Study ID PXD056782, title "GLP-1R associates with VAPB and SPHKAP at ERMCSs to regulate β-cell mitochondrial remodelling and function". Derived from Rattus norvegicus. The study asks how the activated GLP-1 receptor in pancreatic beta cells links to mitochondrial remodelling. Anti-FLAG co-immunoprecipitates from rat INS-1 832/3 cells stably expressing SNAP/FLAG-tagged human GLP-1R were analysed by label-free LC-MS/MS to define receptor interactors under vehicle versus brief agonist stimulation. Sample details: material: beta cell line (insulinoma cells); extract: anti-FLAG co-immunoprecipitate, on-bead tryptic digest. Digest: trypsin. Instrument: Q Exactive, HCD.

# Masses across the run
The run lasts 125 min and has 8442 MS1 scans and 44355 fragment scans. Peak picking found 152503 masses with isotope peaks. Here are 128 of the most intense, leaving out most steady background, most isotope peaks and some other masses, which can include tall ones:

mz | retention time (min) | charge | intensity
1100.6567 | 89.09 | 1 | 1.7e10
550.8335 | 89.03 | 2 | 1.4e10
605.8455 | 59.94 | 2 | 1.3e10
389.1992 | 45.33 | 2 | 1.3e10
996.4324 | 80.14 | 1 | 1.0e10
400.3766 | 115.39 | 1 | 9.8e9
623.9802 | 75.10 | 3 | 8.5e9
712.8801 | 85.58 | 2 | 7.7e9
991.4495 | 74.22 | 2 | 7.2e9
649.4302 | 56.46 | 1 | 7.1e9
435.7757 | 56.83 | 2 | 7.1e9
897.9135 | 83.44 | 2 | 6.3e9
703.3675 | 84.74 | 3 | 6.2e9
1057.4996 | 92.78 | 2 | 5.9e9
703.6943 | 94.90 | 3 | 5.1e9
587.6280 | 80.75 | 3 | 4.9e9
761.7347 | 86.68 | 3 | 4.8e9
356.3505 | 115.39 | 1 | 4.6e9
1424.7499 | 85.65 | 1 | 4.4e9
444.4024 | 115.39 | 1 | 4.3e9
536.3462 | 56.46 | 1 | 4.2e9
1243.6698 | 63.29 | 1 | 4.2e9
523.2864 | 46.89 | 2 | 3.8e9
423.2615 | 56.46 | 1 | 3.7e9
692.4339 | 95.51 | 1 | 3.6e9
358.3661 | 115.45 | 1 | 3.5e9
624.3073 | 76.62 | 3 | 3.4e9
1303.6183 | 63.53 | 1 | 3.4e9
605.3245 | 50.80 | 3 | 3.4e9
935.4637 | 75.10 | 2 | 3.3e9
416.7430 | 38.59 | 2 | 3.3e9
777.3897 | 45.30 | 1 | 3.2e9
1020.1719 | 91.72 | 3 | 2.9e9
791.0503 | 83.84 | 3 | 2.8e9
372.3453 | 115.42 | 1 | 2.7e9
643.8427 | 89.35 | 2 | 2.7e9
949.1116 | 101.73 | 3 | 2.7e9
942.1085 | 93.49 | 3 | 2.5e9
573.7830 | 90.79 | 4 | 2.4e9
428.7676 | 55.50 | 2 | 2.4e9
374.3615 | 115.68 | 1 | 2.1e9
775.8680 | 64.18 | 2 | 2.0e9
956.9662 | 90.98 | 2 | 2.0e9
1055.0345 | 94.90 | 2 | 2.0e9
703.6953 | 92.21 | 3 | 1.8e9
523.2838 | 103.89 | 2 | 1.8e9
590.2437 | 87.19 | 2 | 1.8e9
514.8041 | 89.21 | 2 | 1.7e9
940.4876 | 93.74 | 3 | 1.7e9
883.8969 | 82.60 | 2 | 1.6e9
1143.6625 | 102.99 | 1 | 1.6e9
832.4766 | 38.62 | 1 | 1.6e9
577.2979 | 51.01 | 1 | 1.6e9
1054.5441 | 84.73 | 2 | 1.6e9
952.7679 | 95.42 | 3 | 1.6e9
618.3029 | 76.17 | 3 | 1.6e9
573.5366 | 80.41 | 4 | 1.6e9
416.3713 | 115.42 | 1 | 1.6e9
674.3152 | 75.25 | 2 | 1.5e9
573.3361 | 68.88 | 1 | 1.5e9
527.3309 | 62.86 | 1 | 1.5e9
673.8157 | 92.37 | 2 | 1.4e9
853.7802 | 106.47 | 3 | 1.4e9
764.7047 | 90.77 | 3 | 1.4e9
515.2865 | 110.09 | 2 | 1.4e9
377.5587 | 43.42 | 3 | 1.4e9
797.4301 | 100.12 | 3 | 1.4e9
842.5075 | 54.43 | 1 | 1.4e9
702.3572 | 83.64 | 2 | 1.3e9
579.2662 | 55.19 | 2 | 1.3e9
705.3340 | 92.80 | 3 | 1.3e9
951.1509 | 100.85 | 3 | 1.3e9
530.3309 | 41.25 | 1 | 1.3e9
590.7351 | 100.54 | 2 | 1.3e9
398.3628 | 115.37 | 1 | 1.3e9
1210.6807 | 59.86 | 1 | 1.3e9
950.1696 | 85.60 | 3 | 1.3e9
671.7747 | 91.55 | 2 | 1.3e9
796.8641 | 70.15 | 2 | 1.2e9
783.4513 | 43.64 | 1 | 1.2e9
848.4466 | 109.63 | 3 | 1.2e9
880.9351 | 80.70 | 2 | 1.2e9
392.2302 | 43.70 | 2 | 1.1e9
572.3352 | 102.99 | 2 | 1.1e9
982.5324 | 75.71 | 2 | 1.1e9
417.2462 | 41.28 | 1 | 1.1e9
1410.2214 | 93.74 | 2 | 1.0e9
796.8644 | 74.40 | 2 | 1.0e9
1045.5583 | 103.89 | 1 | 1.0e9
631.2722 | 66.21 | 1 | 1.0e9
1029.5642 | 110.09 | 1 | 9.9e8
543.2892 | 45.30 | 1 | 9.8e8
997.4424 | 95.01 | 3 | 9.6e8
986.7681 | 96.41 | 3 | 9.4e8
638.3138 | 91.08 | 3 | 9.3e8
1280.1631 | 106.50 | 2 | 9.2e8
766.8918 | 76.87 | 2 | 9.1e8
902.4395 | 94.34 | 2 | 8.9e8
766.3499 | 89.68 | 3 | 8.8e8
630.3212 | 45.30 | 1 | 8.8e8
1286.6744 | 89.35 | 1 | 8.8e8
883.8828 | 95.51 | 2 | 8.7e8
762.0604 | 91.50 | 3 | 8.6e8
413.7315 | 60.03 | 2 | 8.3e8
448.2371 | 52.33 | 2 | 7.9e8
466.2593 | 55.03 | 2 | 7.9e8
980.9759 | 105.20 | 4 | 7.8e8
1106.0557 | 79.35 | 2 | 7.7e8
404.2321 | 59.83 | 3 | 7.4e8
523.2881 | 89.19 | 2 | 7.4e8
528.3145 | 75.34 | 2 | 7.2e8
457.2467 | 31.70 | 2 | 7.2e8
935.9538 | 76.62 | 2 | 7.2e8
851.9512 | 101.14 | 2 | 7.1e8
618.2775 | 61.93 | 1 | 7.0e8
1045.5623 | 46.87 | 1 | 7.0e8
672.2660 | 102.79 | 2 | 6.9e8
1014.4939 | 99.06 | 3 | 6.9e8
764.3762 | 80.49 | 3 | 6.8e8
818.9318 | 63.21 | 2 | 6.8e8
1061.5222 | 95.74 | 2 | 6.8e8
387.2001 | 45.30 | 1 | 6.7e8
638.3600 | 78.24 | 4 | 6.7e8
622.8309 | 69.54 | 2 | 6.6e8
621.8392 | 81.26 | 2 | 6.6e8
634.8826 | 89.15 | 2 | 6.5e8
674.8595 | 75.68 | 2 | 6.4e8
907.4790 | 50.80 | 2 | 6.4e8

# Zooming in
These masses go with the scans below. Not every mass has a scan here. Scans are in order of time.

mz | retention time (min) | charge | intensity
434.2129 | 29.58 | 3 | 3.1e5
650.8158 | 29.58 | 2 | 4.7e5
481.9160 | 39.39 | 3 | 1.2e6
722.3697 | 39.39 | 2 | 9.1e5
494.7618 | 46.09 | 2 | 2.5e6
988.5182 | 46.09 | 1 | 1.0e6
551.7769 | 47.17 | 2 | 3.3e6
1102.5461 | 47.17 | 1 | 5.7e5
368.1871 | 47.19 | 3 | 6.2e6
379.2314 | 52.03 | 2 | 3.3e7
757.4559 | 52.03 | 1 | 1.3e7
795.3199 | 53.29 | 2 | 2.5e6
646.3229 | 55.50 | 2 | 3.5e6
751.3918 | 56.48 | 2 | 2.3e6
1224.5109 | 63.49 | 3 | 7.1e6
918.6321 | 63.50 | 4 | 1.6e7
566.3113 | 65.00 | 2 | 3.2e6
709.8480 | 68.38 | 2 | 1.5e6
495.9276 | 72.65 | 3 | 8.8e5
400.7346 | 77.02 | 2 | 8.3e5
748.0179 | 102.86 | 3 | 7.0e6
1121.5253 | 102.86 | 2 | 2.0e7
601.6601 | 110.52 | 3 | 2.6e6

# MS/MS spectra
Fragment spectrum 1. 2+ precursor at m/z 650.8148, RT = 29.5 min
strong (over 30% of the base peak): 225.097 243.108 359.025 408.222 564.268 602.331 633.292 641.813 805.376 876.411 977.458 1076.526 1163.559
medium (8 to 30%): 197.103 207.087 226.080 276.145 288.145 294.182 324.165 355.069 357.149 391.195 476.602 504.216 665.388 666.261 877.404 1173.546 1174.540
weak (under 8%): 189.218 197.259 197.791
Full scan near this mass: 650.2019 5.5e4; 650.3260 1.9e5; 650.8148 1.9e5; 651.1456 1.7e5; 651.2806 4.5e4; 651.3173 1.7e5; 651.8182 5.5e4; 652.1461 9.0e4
Interpretation: HSVTAGSAEAQSR
Probability: 0.90
Identified fragments:
ion	m/z
y8	805.376
y9	876.411
y10	977.458
y11	1076.526
y12	1163.559
b2	225.097
b3	324.165
b2-H2O	207.087
a2	197.103
prec-H2O++	641.813

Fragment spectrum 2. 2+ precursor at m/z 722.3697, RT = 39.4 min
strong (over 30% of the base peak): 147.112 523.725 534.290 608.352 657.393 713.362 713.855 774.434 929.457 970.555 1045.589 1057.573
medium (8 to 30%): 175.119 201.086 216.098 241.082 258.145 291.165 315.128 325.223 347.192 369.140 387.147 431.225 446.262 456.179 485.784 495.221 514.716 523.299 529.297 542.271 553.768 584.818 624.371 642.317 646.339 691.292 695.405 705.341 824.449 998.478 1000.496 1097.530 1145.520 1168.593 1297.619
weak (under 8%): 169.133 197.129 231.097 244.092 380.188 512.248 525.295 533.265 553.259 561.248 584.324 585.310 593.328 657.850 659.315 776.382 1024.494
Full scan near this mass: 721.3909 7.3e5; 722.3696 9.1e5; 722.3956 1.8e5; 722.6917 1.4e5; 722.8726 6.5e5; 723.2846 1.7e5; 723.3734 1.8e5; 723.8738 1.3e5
Interpretation: EEQSPVKAEVAEK
Probability: 0.99
Identified fragments:
ion	m/z
y1	147.112
y3	347.192
y4	446.262
y6	646.339
y7	774.434
y9	970.555
y9++	485.784
y10	1057.573
y10++	529.297
y11++	593.328
y12++	657.850
b3	387.147
b9	998.478
b10	1097.530
b11	1168.593
b12	1297.619
y2-H2O	258.145
y11-H2O++	584.324
y11-NH3++	584.818
b2-H2O	241.082
b3-H2O	369.140
b4-H2O	456.179
a2	231.097
prec-H2O++	713.362
prec-NH3++	713.855
int(PV-CO)	169.133
int(PV)	197.129
int(AE)	201.086
int(QS)	216.098
int(PVK)	325.223
int(PVKAEV)	624.371

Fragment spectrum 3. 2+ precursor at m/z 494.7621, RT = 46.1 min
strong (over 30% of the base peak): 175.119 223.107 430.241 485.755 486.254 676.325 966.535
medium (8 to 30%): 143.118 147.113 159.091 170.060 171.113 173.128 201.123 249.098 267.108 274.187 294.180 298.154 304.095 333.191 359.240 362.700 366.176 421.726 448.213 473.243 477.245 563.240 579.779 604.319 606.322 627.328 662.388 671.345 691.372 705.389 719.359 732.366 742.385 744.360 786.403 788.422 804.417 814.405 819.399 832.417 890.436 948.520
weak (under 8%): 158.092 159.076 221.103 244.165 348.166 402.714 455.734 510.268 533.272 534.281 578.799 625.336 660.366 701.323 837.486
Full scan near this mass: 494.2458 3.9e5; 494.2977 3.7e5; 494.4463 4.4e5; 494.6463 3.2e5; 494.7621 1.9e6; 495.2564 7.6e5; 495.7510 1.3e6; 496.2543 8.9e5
Interpretation: EHVIEALR with a sodium ion in place of a proton (+21.982 Da); the site is not settled
Probability: 0.90
Identified fragments:
ion	m/z
y1	175.119
y3	359.240
y4	510.268
y7++	430.241
b2	267.108
b3	366.176
b6	701.323
b7	814.405
y1-NH3	158.092
y5-NH3	606.322
y6-NH3	705.389
y7-NH3++	421.726
b2-H2O	249.098
b3-H2O	348.166
prec-H2O++	485.755
prec-NH3++	486.254

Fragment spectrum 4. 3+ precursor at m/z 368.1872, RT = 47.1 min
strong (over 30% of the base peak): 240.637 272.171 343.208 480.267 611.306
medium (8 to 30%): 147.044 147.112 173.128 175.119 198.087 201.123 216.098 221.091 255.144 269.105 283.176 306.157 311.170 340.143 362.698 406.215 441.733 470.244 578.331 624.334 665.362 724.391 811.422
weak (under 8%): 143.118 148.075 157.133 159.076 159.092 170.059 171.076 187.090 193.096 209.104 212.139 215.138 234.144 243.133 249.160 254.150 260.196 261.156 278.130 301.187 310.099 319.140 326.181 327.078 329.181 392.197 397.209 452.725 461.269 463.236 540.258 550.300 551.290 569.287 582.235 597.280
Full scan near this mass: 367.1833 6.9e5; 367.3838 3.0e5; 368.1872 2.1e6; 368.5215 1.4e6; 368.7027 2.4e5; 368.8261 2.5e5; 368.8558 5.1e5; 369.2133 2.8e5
Interpretation: YGASLMHAPR
Probability: 0.99
Identified fragments:
ion	m/z
y1	175.119
y2	272.171
y3	343.208
y4	480.267
y4++	240.637
y5	611.306
y5++	306.157
y6	724.391
y6++	362.698
y7	811.422
y7++	406.215
y8++	441.733
y9++	470.244
b2	221.091
y2-NH3	255.144
y3-NH3	326.181
y4-NH3	463.236
y7-H2O++	397.209
a2	193.096
int(AS)	159.076
int(SL-CO)	173.128
int(GAS-H2O)	198.087
int(SL)	201.123
int(HA)	209.104
int(GAS)	216.098
int(MH)	269.105
int(GASL)	329.181
int(MHA)	340.143

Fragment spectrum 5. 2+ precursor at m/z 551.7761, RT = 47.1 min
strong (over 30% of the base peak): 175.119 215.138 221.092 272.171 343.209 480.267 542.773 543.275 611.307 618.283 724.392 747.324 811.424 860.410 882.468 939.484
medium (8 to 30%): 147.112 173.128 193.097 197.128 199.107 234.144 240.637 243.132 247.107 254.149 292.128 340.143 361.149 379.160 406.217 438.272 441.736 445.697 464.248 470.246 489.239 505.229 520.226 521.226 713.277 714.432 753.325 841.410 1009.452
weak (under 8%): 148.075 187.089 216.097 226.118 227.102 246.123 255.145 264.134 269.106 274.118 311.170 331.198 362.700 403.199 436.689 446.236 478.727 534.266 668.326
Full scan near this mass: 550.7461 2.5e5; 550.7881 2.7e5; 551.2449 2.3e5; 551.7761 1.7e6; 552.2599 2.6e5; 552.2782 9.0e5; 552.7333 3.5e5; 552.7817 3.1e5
The same neutral mass as scan 4, at another charge and at about the same time. Shared peaks include that scan's y4, y5, y6, y6++, y7, y7++, y8++ and y9++.
Interpretation: YGASLMHAPR
Probability: 0.99
Identified fragments:
ion	m/z
y1	175.119
y2	272.171
y3	343.209
y4	480.267
y5	611.307
y6	724.392
y6++	362.700
y7	811.424
y7++	406.217
y8	882.468
y8++	441.736
y9	939.484
y9++	470.246
b2	221.092
b3	292.128
b4	379.160
y2-NH3	255.145
b3-H2O	274.118
b4-H2O	361.149
a2	193.097
a3	264.134
prec-H2O++	542.773
int(GAS)	216.097
int(MH)	269.106
int(MHA)	340.143
int(ASLM)	403.199
prec-H2O++ isotope	543.275

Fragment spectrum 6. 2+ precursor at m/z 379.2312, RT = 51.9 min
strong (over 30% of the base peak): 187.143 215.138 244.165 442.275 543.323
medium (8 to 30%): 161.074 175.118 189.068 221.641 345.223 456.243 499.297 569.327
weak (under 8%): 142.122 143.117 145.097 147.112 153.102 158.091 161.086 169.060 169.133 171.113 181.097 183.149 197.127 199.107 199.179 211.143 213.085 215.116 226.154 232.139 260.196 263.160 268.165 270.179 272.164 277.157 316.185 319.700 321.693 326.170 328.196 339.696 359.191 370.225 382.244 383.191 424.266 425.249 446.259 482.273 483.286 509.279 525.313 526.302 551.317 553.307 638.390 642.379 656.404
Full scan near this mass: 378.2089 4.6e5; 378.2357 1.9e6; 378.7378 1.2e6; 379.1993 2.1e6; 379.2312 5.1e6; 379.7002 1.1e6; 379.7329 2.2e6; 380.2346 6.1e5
Interpretation: TLTPLGR
Probability: 0.99
Identified fragments:
ion	m/z
y1	175.118
y2	232.139
y3	345.223
y4	442.275
y4++	221.641
y5	543.323
y5++	272.164
y6	656.404
b2	215.138
b3	316.185
y1-NH3	158.091
y3-NH3	328.196
y4-H2O	424.266
y4-NH3	425.249
y5-H2O	525.313
y5-H2O++	263.160
y6-H2O	638.390
y6-H2O++	319.700
b2-H2O	197.127
a2	187.143
prec-H2O++	370.225
int(LG-CO)	143.117
int(LG)	171.113
int(TP-H2O)	181.097
int(PL-CO)	183.149
int(TP)	199.107
int(PL)	211.143
int(PLG)	268.165

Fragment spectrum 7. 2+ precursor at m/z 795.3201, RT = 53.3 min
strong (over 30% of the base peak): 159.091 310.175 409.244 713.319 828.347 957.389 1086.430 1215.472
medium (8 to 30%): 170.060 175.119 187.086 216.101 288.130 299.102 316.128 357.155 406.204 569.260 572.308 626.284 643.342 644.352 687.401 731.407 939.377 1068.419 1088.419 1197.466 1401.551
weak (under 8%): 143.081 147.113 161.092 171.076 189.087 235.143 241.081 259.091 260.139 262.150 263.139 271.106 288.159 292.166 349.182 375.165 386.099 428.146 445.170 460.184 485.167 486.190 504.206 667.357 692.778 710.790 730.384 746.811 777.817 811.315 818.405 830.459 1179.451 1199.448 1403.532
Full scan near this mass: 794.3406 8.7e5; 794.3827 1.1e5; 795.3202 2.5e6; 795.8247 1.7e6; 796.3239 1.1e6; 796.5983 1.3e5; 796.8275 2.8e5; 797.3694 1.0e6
Interpretation: STWEEEDSGYGSSR
Probability: 0.99
Identified fragments:
ion	m/z
y1	175.119
y2	262.150
y3	349.182
y4	406.204
y5	569.260
y6	626.284
y7	713.319
y8	828.347
y9	957.389
y10	1086.430
y11	1215.472
y12	1401.551
b2	189.087
b3	375.165
b4	504.206
y8-NH3	811.315
y9-H2O	939.377
y10-H2O	1068.419
y11-H2O	1197.466
b2-H2O	171.076
b3-H2O	357.155
a2	161.092
int(EE-H2O)	241.081
int(EE)	259.091
int(WE)	316.128
int(WEE)	445.170
W immonium	159.091

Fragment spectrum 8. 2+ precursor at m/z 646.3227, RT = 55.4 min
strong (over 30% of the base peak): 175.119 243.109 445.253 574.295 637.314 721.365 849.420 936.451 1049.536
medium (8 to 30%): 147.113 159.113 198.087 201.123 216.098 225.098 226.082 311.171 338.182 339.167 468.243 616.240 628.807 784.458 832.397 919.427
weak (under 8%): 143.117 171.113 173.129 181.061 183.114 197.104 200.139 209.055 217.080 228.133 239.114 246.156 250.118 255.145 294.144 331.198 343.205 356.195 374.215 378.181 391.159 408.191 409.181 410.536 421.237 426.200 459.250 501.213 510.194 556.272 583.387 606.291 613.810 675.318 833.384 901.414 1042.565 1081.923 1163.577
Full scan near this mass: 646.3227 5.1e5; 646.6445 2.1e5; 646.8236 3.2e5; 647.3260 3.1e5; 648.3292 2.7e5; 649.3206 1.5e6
Interpretation: QNLSQFEAQAR
Probability: 0.99
Identified fragments:
ion	m/z
y1	175.119
y2	246.156
y3	374.215
y4	445.253
y5	574.295
y6	721.365
y7	849.420
y8	936.451
y9	1049.536
y10	1163.577
b2	243.109
b3	356.195
y7-NH3	832.397
y8-NH3	919.427
b2-H2O	225.098
b2-NH3	226.082
b3-H2O	338.182
b3-NH3	339.167
b4-NH3	426.200
b8-NH3	901.414
prec-H2O++	637.314
int(LS-CO)	173.129
int(LS-H2O)	183.114
int(SQ-H2O)	198.087
int(NL-CO)	200.139
int(LS)	201.123
int(SQ)	216.098
int(NL)	228.133

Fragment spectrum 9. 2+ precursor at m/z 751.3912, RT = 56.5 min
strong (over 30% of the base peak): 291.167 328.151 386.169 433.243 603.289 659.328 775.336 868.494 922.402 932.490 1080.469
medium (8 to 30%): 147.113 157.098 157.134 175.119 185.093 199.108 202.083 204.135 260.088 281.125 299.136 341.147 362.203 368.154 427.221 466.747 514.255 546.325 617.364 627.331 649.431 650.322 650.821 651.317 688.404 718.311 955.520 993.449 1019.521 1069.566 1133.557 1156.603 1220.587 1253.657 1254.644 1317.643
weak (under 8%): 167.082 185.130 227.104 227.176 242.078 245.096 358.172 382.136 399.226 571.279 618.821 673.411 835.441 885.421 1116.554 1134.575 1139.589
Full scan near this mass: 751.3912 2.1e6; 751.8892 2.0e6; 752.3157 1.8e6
Interpretation: ALPSNSPM[Oxidation]AALAASGK
Probability: 0.99
Identified fragments:
ion	m/z
y1	147.113
y2	204.135
y3	291.167
y4	362.203
y5	433.243
y6	546.325
y7	617.364
y8	688.404
y9	835.441
y10	932.490
y10++	466.747
y11	1019.521
y12	1133.557
y13	1220.587
y14	1317.643
y14++	659.328
b2	185.130
b9	885.421
y10-CH4SO	868.494
y11-CH4SO	955.520
y12-CH4SO	1069.566
y12-NH3	1116.554
y13-CH4SO	1156.603
y14-CH4SO	1253.657
y14-CH4SO++	627.331
y14-NH3++	650.821
b7-NH3	650.322
a2	157.134
int(PS-CO)	157.098
int(PS-H2O)	167.082
int(PS)	185.093
int(SN)	202.083
int(PM[Oxidation])	245.096
int(PSN-H2O)	281.125
int(PSN)	299.136
int(PSNS)	386.169
y14-NH3++ isotope	651.317

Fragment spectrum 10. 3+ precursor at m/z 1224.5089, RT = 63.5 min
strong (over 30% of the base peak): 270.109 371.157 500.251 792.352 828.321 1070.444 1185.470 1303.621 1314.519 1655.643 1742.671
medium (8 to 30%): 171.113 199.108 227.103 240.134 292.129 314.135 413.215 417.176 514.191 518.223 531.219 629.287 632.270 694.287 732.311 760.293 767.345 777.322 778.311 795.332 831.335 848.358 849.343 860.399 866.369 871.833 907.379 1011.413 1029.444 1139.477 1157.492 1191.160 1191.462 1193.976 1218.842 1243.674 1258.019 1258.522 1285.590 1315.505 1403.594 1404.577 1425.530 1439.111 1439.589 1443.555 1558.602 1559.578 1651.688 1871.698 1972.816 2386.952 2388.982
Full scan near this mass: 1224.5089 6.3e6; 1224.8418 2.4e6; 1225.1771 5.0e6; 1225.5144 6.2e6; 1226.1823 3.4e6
Interpretation: TPGDFNYAYQKPESTTESPDEEDYDYESHEK
Probability: 0.99
Identified fragments:
ion	m/z
y3	413.215
y4	500.251
y5	629.287
y6	792.352
y7	907.379
y8	1070.444
y9	1185.470
y10	1314.519
y11	1443.555
y12	1558.602
y13	1655.643
y13++	828.321
y14	1742.671
y14++	871.833
y15	1871.698
y20	2386.952
y20++	1193.976
y21++	1258.019
y23++	1403.594
y24++	1439.111
b2	199.108
b4	371.157
b5	518.223
b6	632.270
b7	795.332
b8	866.369
b9	1029.444
b10	1157.492
b11	1285.590
y11-H2O	1425.530
b7-H2O	777.322
b7-NH3	778.311
b8-H2O	848.358
b8-NH3	849.343
b9-H2O	1011.413
b10-H2O	1139.477
a2	171.113
prec-NH3+++	1218.842
int(PE)	227.103
int(PGD)	270.109
int(YQ)	292.129
int(PES)	314.135
int(PGDF)	417.176
int(PGDFN)	531.219
int(PGDFNY)	694.287
y21++ isotope	1258.522

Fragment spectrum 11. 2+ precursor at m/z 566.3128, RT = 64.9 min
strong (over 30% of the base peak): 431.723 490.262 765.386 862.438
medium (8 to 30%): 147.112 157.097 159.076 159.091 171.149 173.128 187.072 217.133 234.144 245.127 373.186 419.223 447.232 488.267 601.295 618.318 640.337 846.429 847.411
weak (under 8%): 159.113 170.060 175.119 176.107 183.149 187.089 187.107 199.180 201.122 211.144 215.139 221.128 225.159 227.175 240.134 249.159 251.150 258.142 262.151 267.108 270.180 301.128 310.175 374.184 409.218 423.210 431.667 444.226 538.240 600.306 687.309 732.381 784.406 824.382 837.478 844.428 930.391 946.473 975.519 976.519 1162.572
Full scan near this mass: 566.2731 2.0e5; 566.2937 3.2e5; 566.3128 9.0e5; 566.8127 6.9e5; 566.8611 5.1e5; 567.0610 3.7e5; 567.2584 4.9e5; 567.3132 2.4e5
Interpretation: GVLPFQAGSQK
Probability: 0.99
Identified fragments:
ion	m/z
y1	147.112
y4	419.223
y5	490.262
y6	618.318
y7	765.386
y8	862.438
y8++	431.723
y9	975.519
y9++	488.267
b2	157.097
b3	270.180
y2-NH3	258.142
y6-H2O	600.306
y6-NH3	601.295
y8-H2O	844.428
y8-NH3++	423.210
int(LP-CO)	183.149
int(LP)	211.144
int(PF-CO)	217.133
int(PF)	245.127
int(PFQ)	373.186
int(PFQA)	444.226
y9 isotope	976.519
Another precursor seems to contribute: DAVDWVHYK, 2+, precursor 566.78. Ions: b2 187.072, y2 310.175, y3 447.232, y5 732.381, y6 847.411, y7 946.473

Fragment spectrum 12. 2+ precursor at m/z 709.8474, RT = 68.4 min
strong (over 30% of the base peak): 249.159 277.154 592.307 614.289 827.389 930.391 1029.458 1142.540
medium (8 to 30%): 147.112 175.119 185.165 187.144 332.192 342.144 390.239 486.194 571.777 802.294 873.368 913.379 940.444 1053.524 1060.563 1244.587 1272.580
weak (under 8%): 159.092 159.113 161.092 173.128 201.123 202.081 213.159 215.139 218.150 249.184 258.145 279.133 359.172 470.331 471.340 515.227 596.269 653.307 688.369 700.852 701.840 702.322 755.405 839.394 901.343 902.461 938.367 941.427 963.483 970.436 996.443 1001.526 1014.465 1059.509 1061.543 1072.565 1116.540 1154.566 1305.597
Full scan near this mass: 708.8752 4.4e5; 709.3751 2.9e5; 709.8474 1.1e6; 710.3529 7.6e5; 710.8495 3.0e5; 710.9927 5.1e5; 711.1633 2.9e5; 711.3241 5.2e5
Interpretation: LYIVGGSDPYGQK with a sodium ion in place of a proton (+21.982 Da); the site is not settled
Probability: 0.90
Identified fragments:
ion	m/z
y1	147.112
y3	332.192
y5	592.307
y8	873.368
y9	930.391
y10	1029.458
y10++	515.227
y11	1142.540
y11++	571.777
y12	1305.597
y12++	653.307
b2	277.154
b3	390.239
b8	827.389
b12	1272.580
y2-NH3	258.145
a2	249.159
a12	1244.587
int(IV-CO)	185.165
int(GGS)	202.081
int(IV)	213.159

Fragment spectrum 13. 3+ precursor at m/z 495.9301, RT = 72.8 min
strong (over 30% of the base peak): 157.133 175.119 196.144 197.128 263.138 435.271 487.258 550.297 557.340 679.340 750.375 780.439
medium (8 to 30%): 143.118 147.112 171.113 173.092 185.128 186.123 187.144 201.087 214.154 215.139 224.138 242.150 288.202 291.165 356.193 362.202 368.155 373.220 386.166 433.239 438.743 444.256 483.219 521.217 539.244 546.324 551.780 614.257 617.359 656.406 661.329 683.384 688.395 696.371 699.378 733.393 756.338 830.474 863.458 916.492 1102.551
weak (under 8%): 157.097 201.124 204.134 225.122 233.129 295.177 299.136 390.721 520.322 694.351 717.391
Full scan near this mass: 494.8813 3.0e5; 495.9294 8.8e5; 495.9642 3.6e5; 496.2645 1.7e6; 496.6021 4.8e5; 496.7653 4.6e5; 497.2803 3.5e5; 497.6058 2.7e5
Compared with scan 9, this peptide measures about 16.00 Da lighter. The peaks in common include scan 9's y1, y2, y3, y4, y5, y6, y7 and y8. Moved by the same mass: scan 9's y10 to 916.492.
Interpretation: ALPSNSPMAALAASGK
Probability: 0.99
Identified fragments:
ion	m/z
y1	147.112
y2	204.134
y3	291.165
y4	362.202
y5	433.239
y6	546.324
y7	617.359
y8	688.395
y10	916.492
b2	185.128
y2-H2O	186.123
y4-NH3++	173.092
a2	157.133
Another precursor seems to contribute: KQYPISLVLAPTR, 3+, precursor 495.96. Ions: y1 175.119, y3 373.220, y4 444.256, y5 557.340, y6 656.406, b6 717.391, b7 830.474

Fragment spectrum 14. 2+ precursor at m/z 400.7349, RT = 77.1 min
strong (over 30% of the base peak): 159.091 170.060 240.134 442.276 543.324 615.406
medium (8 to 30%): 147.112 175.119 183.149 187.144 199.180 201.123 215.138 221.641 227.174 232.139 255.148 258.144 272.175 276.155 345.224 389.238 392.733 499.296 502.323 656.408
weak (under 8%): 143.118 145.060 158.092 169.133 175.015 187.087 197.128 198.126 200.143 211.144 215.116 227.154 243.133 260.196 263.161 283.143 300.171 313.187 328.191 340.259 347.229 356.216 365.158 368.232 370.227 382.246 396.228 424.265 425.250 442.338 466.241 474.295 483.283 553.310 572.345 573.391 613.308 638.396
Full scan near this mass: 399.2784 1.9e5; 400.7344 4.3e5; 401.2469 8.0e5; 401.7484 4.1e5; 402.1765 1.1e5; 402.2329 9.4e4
Compared with scan 6, the neutral mass is about 43.01 Da heavier. Shared peaks include that scan's y1, y2, y3, y4, y4++, y5 and y6. Moved by the same mass: scan 6's b2 to 258.144.
Interpretation: [Carbamyl]-TLTPLGR
Probability: 0.90
Identified fragments:
ion	m/z
y1	175.119
y2	232.139
y3	345.224
y4	442.276
y4++	221.641
y5	543.324
y6	656.408
b1	145.060
b2	258.144
y1-NH3	158.092
y2-NH3	215.116
y4-H2O	424.265
y4-NH3	425.250
y5-H2O++	263.161
y6-H2O	638.396
b2-H2O	240.134

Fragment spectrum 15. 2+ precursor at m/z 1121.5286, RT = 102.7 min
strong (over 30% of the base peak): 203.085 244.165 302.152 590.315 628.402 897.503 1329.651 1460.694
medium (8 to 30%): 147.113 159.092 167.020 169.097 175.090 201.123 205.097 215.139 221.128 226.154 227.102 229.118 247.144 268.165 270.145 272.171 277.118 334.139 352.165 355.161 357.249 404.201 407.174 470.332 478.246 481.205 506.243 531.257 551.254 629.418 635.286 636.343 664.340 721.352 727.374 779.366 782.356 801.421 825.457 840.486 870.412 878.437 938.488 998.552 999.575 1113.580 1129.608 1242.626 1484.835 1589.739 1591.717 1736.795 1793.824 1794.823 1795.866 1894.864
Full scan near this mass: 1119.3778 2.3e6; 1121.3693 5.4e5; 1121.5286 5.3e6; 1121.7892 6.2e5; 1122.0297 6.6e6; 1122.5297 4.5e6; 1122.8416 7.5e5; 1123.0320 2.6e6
Interpretation: MAVFGFEMSEDTGPDGTLLPK
Probability: 0.99
Identified fragments:
ion	m/z
y1	147.113
y2	244.165
y3	357.249
y4	470.332
y6	628.402
y8	840.486
y9	897.503
y10	998.552
y11	1113.580
y12	1242.626
y13	1329.651
y14	1460.694
y15	1589.739
y16	1736.795
y17	1793.824
b2	203.085
b3	302.152
b5	506.243
b7	782.356
y2-H2O	226.154
a2	175.090
a5	478.246
int(FG)	205.097
int(TL)	215.139
int(VF)	247.144
int(FE)	277.118
int(GFE)	334.139
int(FGF)	352.165
int(FGFE)	481.205
y17 isotope	1794.823

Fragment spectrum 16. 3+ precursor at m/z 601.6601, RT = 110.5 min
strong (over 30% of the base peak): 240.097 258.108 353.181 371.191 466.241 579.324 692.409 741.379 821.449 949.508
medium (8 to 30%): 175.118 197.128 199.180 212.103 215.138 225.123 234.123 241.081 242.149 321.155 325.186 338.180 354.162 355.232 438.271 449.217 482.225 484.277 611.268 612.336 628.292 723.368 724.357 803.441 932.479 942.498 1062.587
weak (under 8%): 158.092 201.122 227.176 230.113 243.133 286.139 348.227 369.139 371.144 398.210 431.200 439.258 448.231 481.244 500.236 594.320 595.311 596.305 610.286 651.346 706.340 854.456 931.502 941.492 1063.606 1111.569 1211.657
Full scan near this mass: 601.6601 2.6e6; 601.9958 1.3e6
Interpretation: EQLIQELQELLQYR
Probability: 0.99
Identified fragments:
ion	m/z
y1	175.118
y2	338.180
y3	466.241
y4	579.324
y5	692.409
y6	821.449
y7	949.508
y8	1062.587
b2	258.108
b3	371.191
b4	484.277
b5	612.336
b6	741.379
b7	854.456
b9	1111.569
y1-NH3	158.092
y2-NH3	321.155
y3-H2O	448.231
y3-NH3	449.217
y6-H2O	803.441
y7-H2O	931.502
y7-NH3	932.479
y10-H2O++	651.346
b2-H2O	240.097
b2-NH3	241.081
b3-H2O	353.181
b3-NH3	354.162
b5-H2O	594.320
b5-NH3	595.311
b6-H2O	723.368
b6-NH3	724.357
a2	230.113
int(LI-CO)	199.180
int(EL-CO)	215.138
int(EL-H2O)	225.123
int(LI)	227.176
int(QL)	242.149
int(EL)	243.133
int(QLI)	355.232
int(ELQE)	500.236

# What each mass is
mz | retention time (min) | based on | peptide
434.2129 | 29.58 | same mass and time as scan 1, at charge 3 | HSVTAGSAEAQSR
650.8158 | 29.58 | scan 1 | HSVTAGSAEAQSR
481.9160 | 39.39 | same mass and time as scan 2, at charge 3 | EEQSPVKAEVAEK
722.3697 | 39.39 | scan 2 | EEQSPVKAEVAEK
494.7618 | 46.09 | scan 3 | EHVIEALR + a sodium ion in place of a proton (+21.982 Da) (site open)
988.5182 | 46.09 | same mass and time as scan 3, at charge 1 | EHVIEALR plus a sodium ion in place of a proton (+21.982 Da), site not determined
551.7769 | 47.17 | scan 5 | YGASLMHAPR
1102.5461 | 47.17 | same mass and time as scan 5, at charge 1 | YGASLMHAPR
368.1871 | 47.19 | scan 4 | YGASLMHAPR
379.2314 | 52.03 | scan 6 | TLTPLGR
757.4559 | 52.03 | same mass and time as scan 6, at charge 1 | TLTPLGR
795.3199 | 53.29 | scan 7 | STWEEEDSGYGSSR
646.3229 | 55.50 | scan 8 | QNLSQFEAQAR
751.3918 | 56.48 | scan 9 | ALPSNSPM[Oxidation]AALAASGK
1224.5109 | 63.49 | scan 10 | TPGDFNYAYQKPESTTESPDEEDYDYESHEK
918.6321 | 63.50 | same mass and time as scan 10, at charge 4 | TPGDFNYAYQKPESTTESPDEEDYDYESHEK
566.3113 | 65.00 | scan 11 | GVLPFQAGSQK
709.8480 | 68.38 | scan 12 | LYIVGGSDPYGQK with a sodium ion in place of a proton (+21.982 Da) (unlocalised)
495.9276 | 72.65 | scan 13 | ALPSNSPMAALAASGK
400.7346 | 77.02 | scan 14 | [Carbamyl]-TLTPLGR
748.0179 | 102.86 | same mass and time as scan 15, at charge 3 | MAVFGFEMSEDTGPDGTLLPK
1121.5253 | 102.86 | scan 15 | MAVFGFEMSEDTGPDGTLLPK
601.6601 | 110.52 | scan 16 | EQLIQELQELLQYR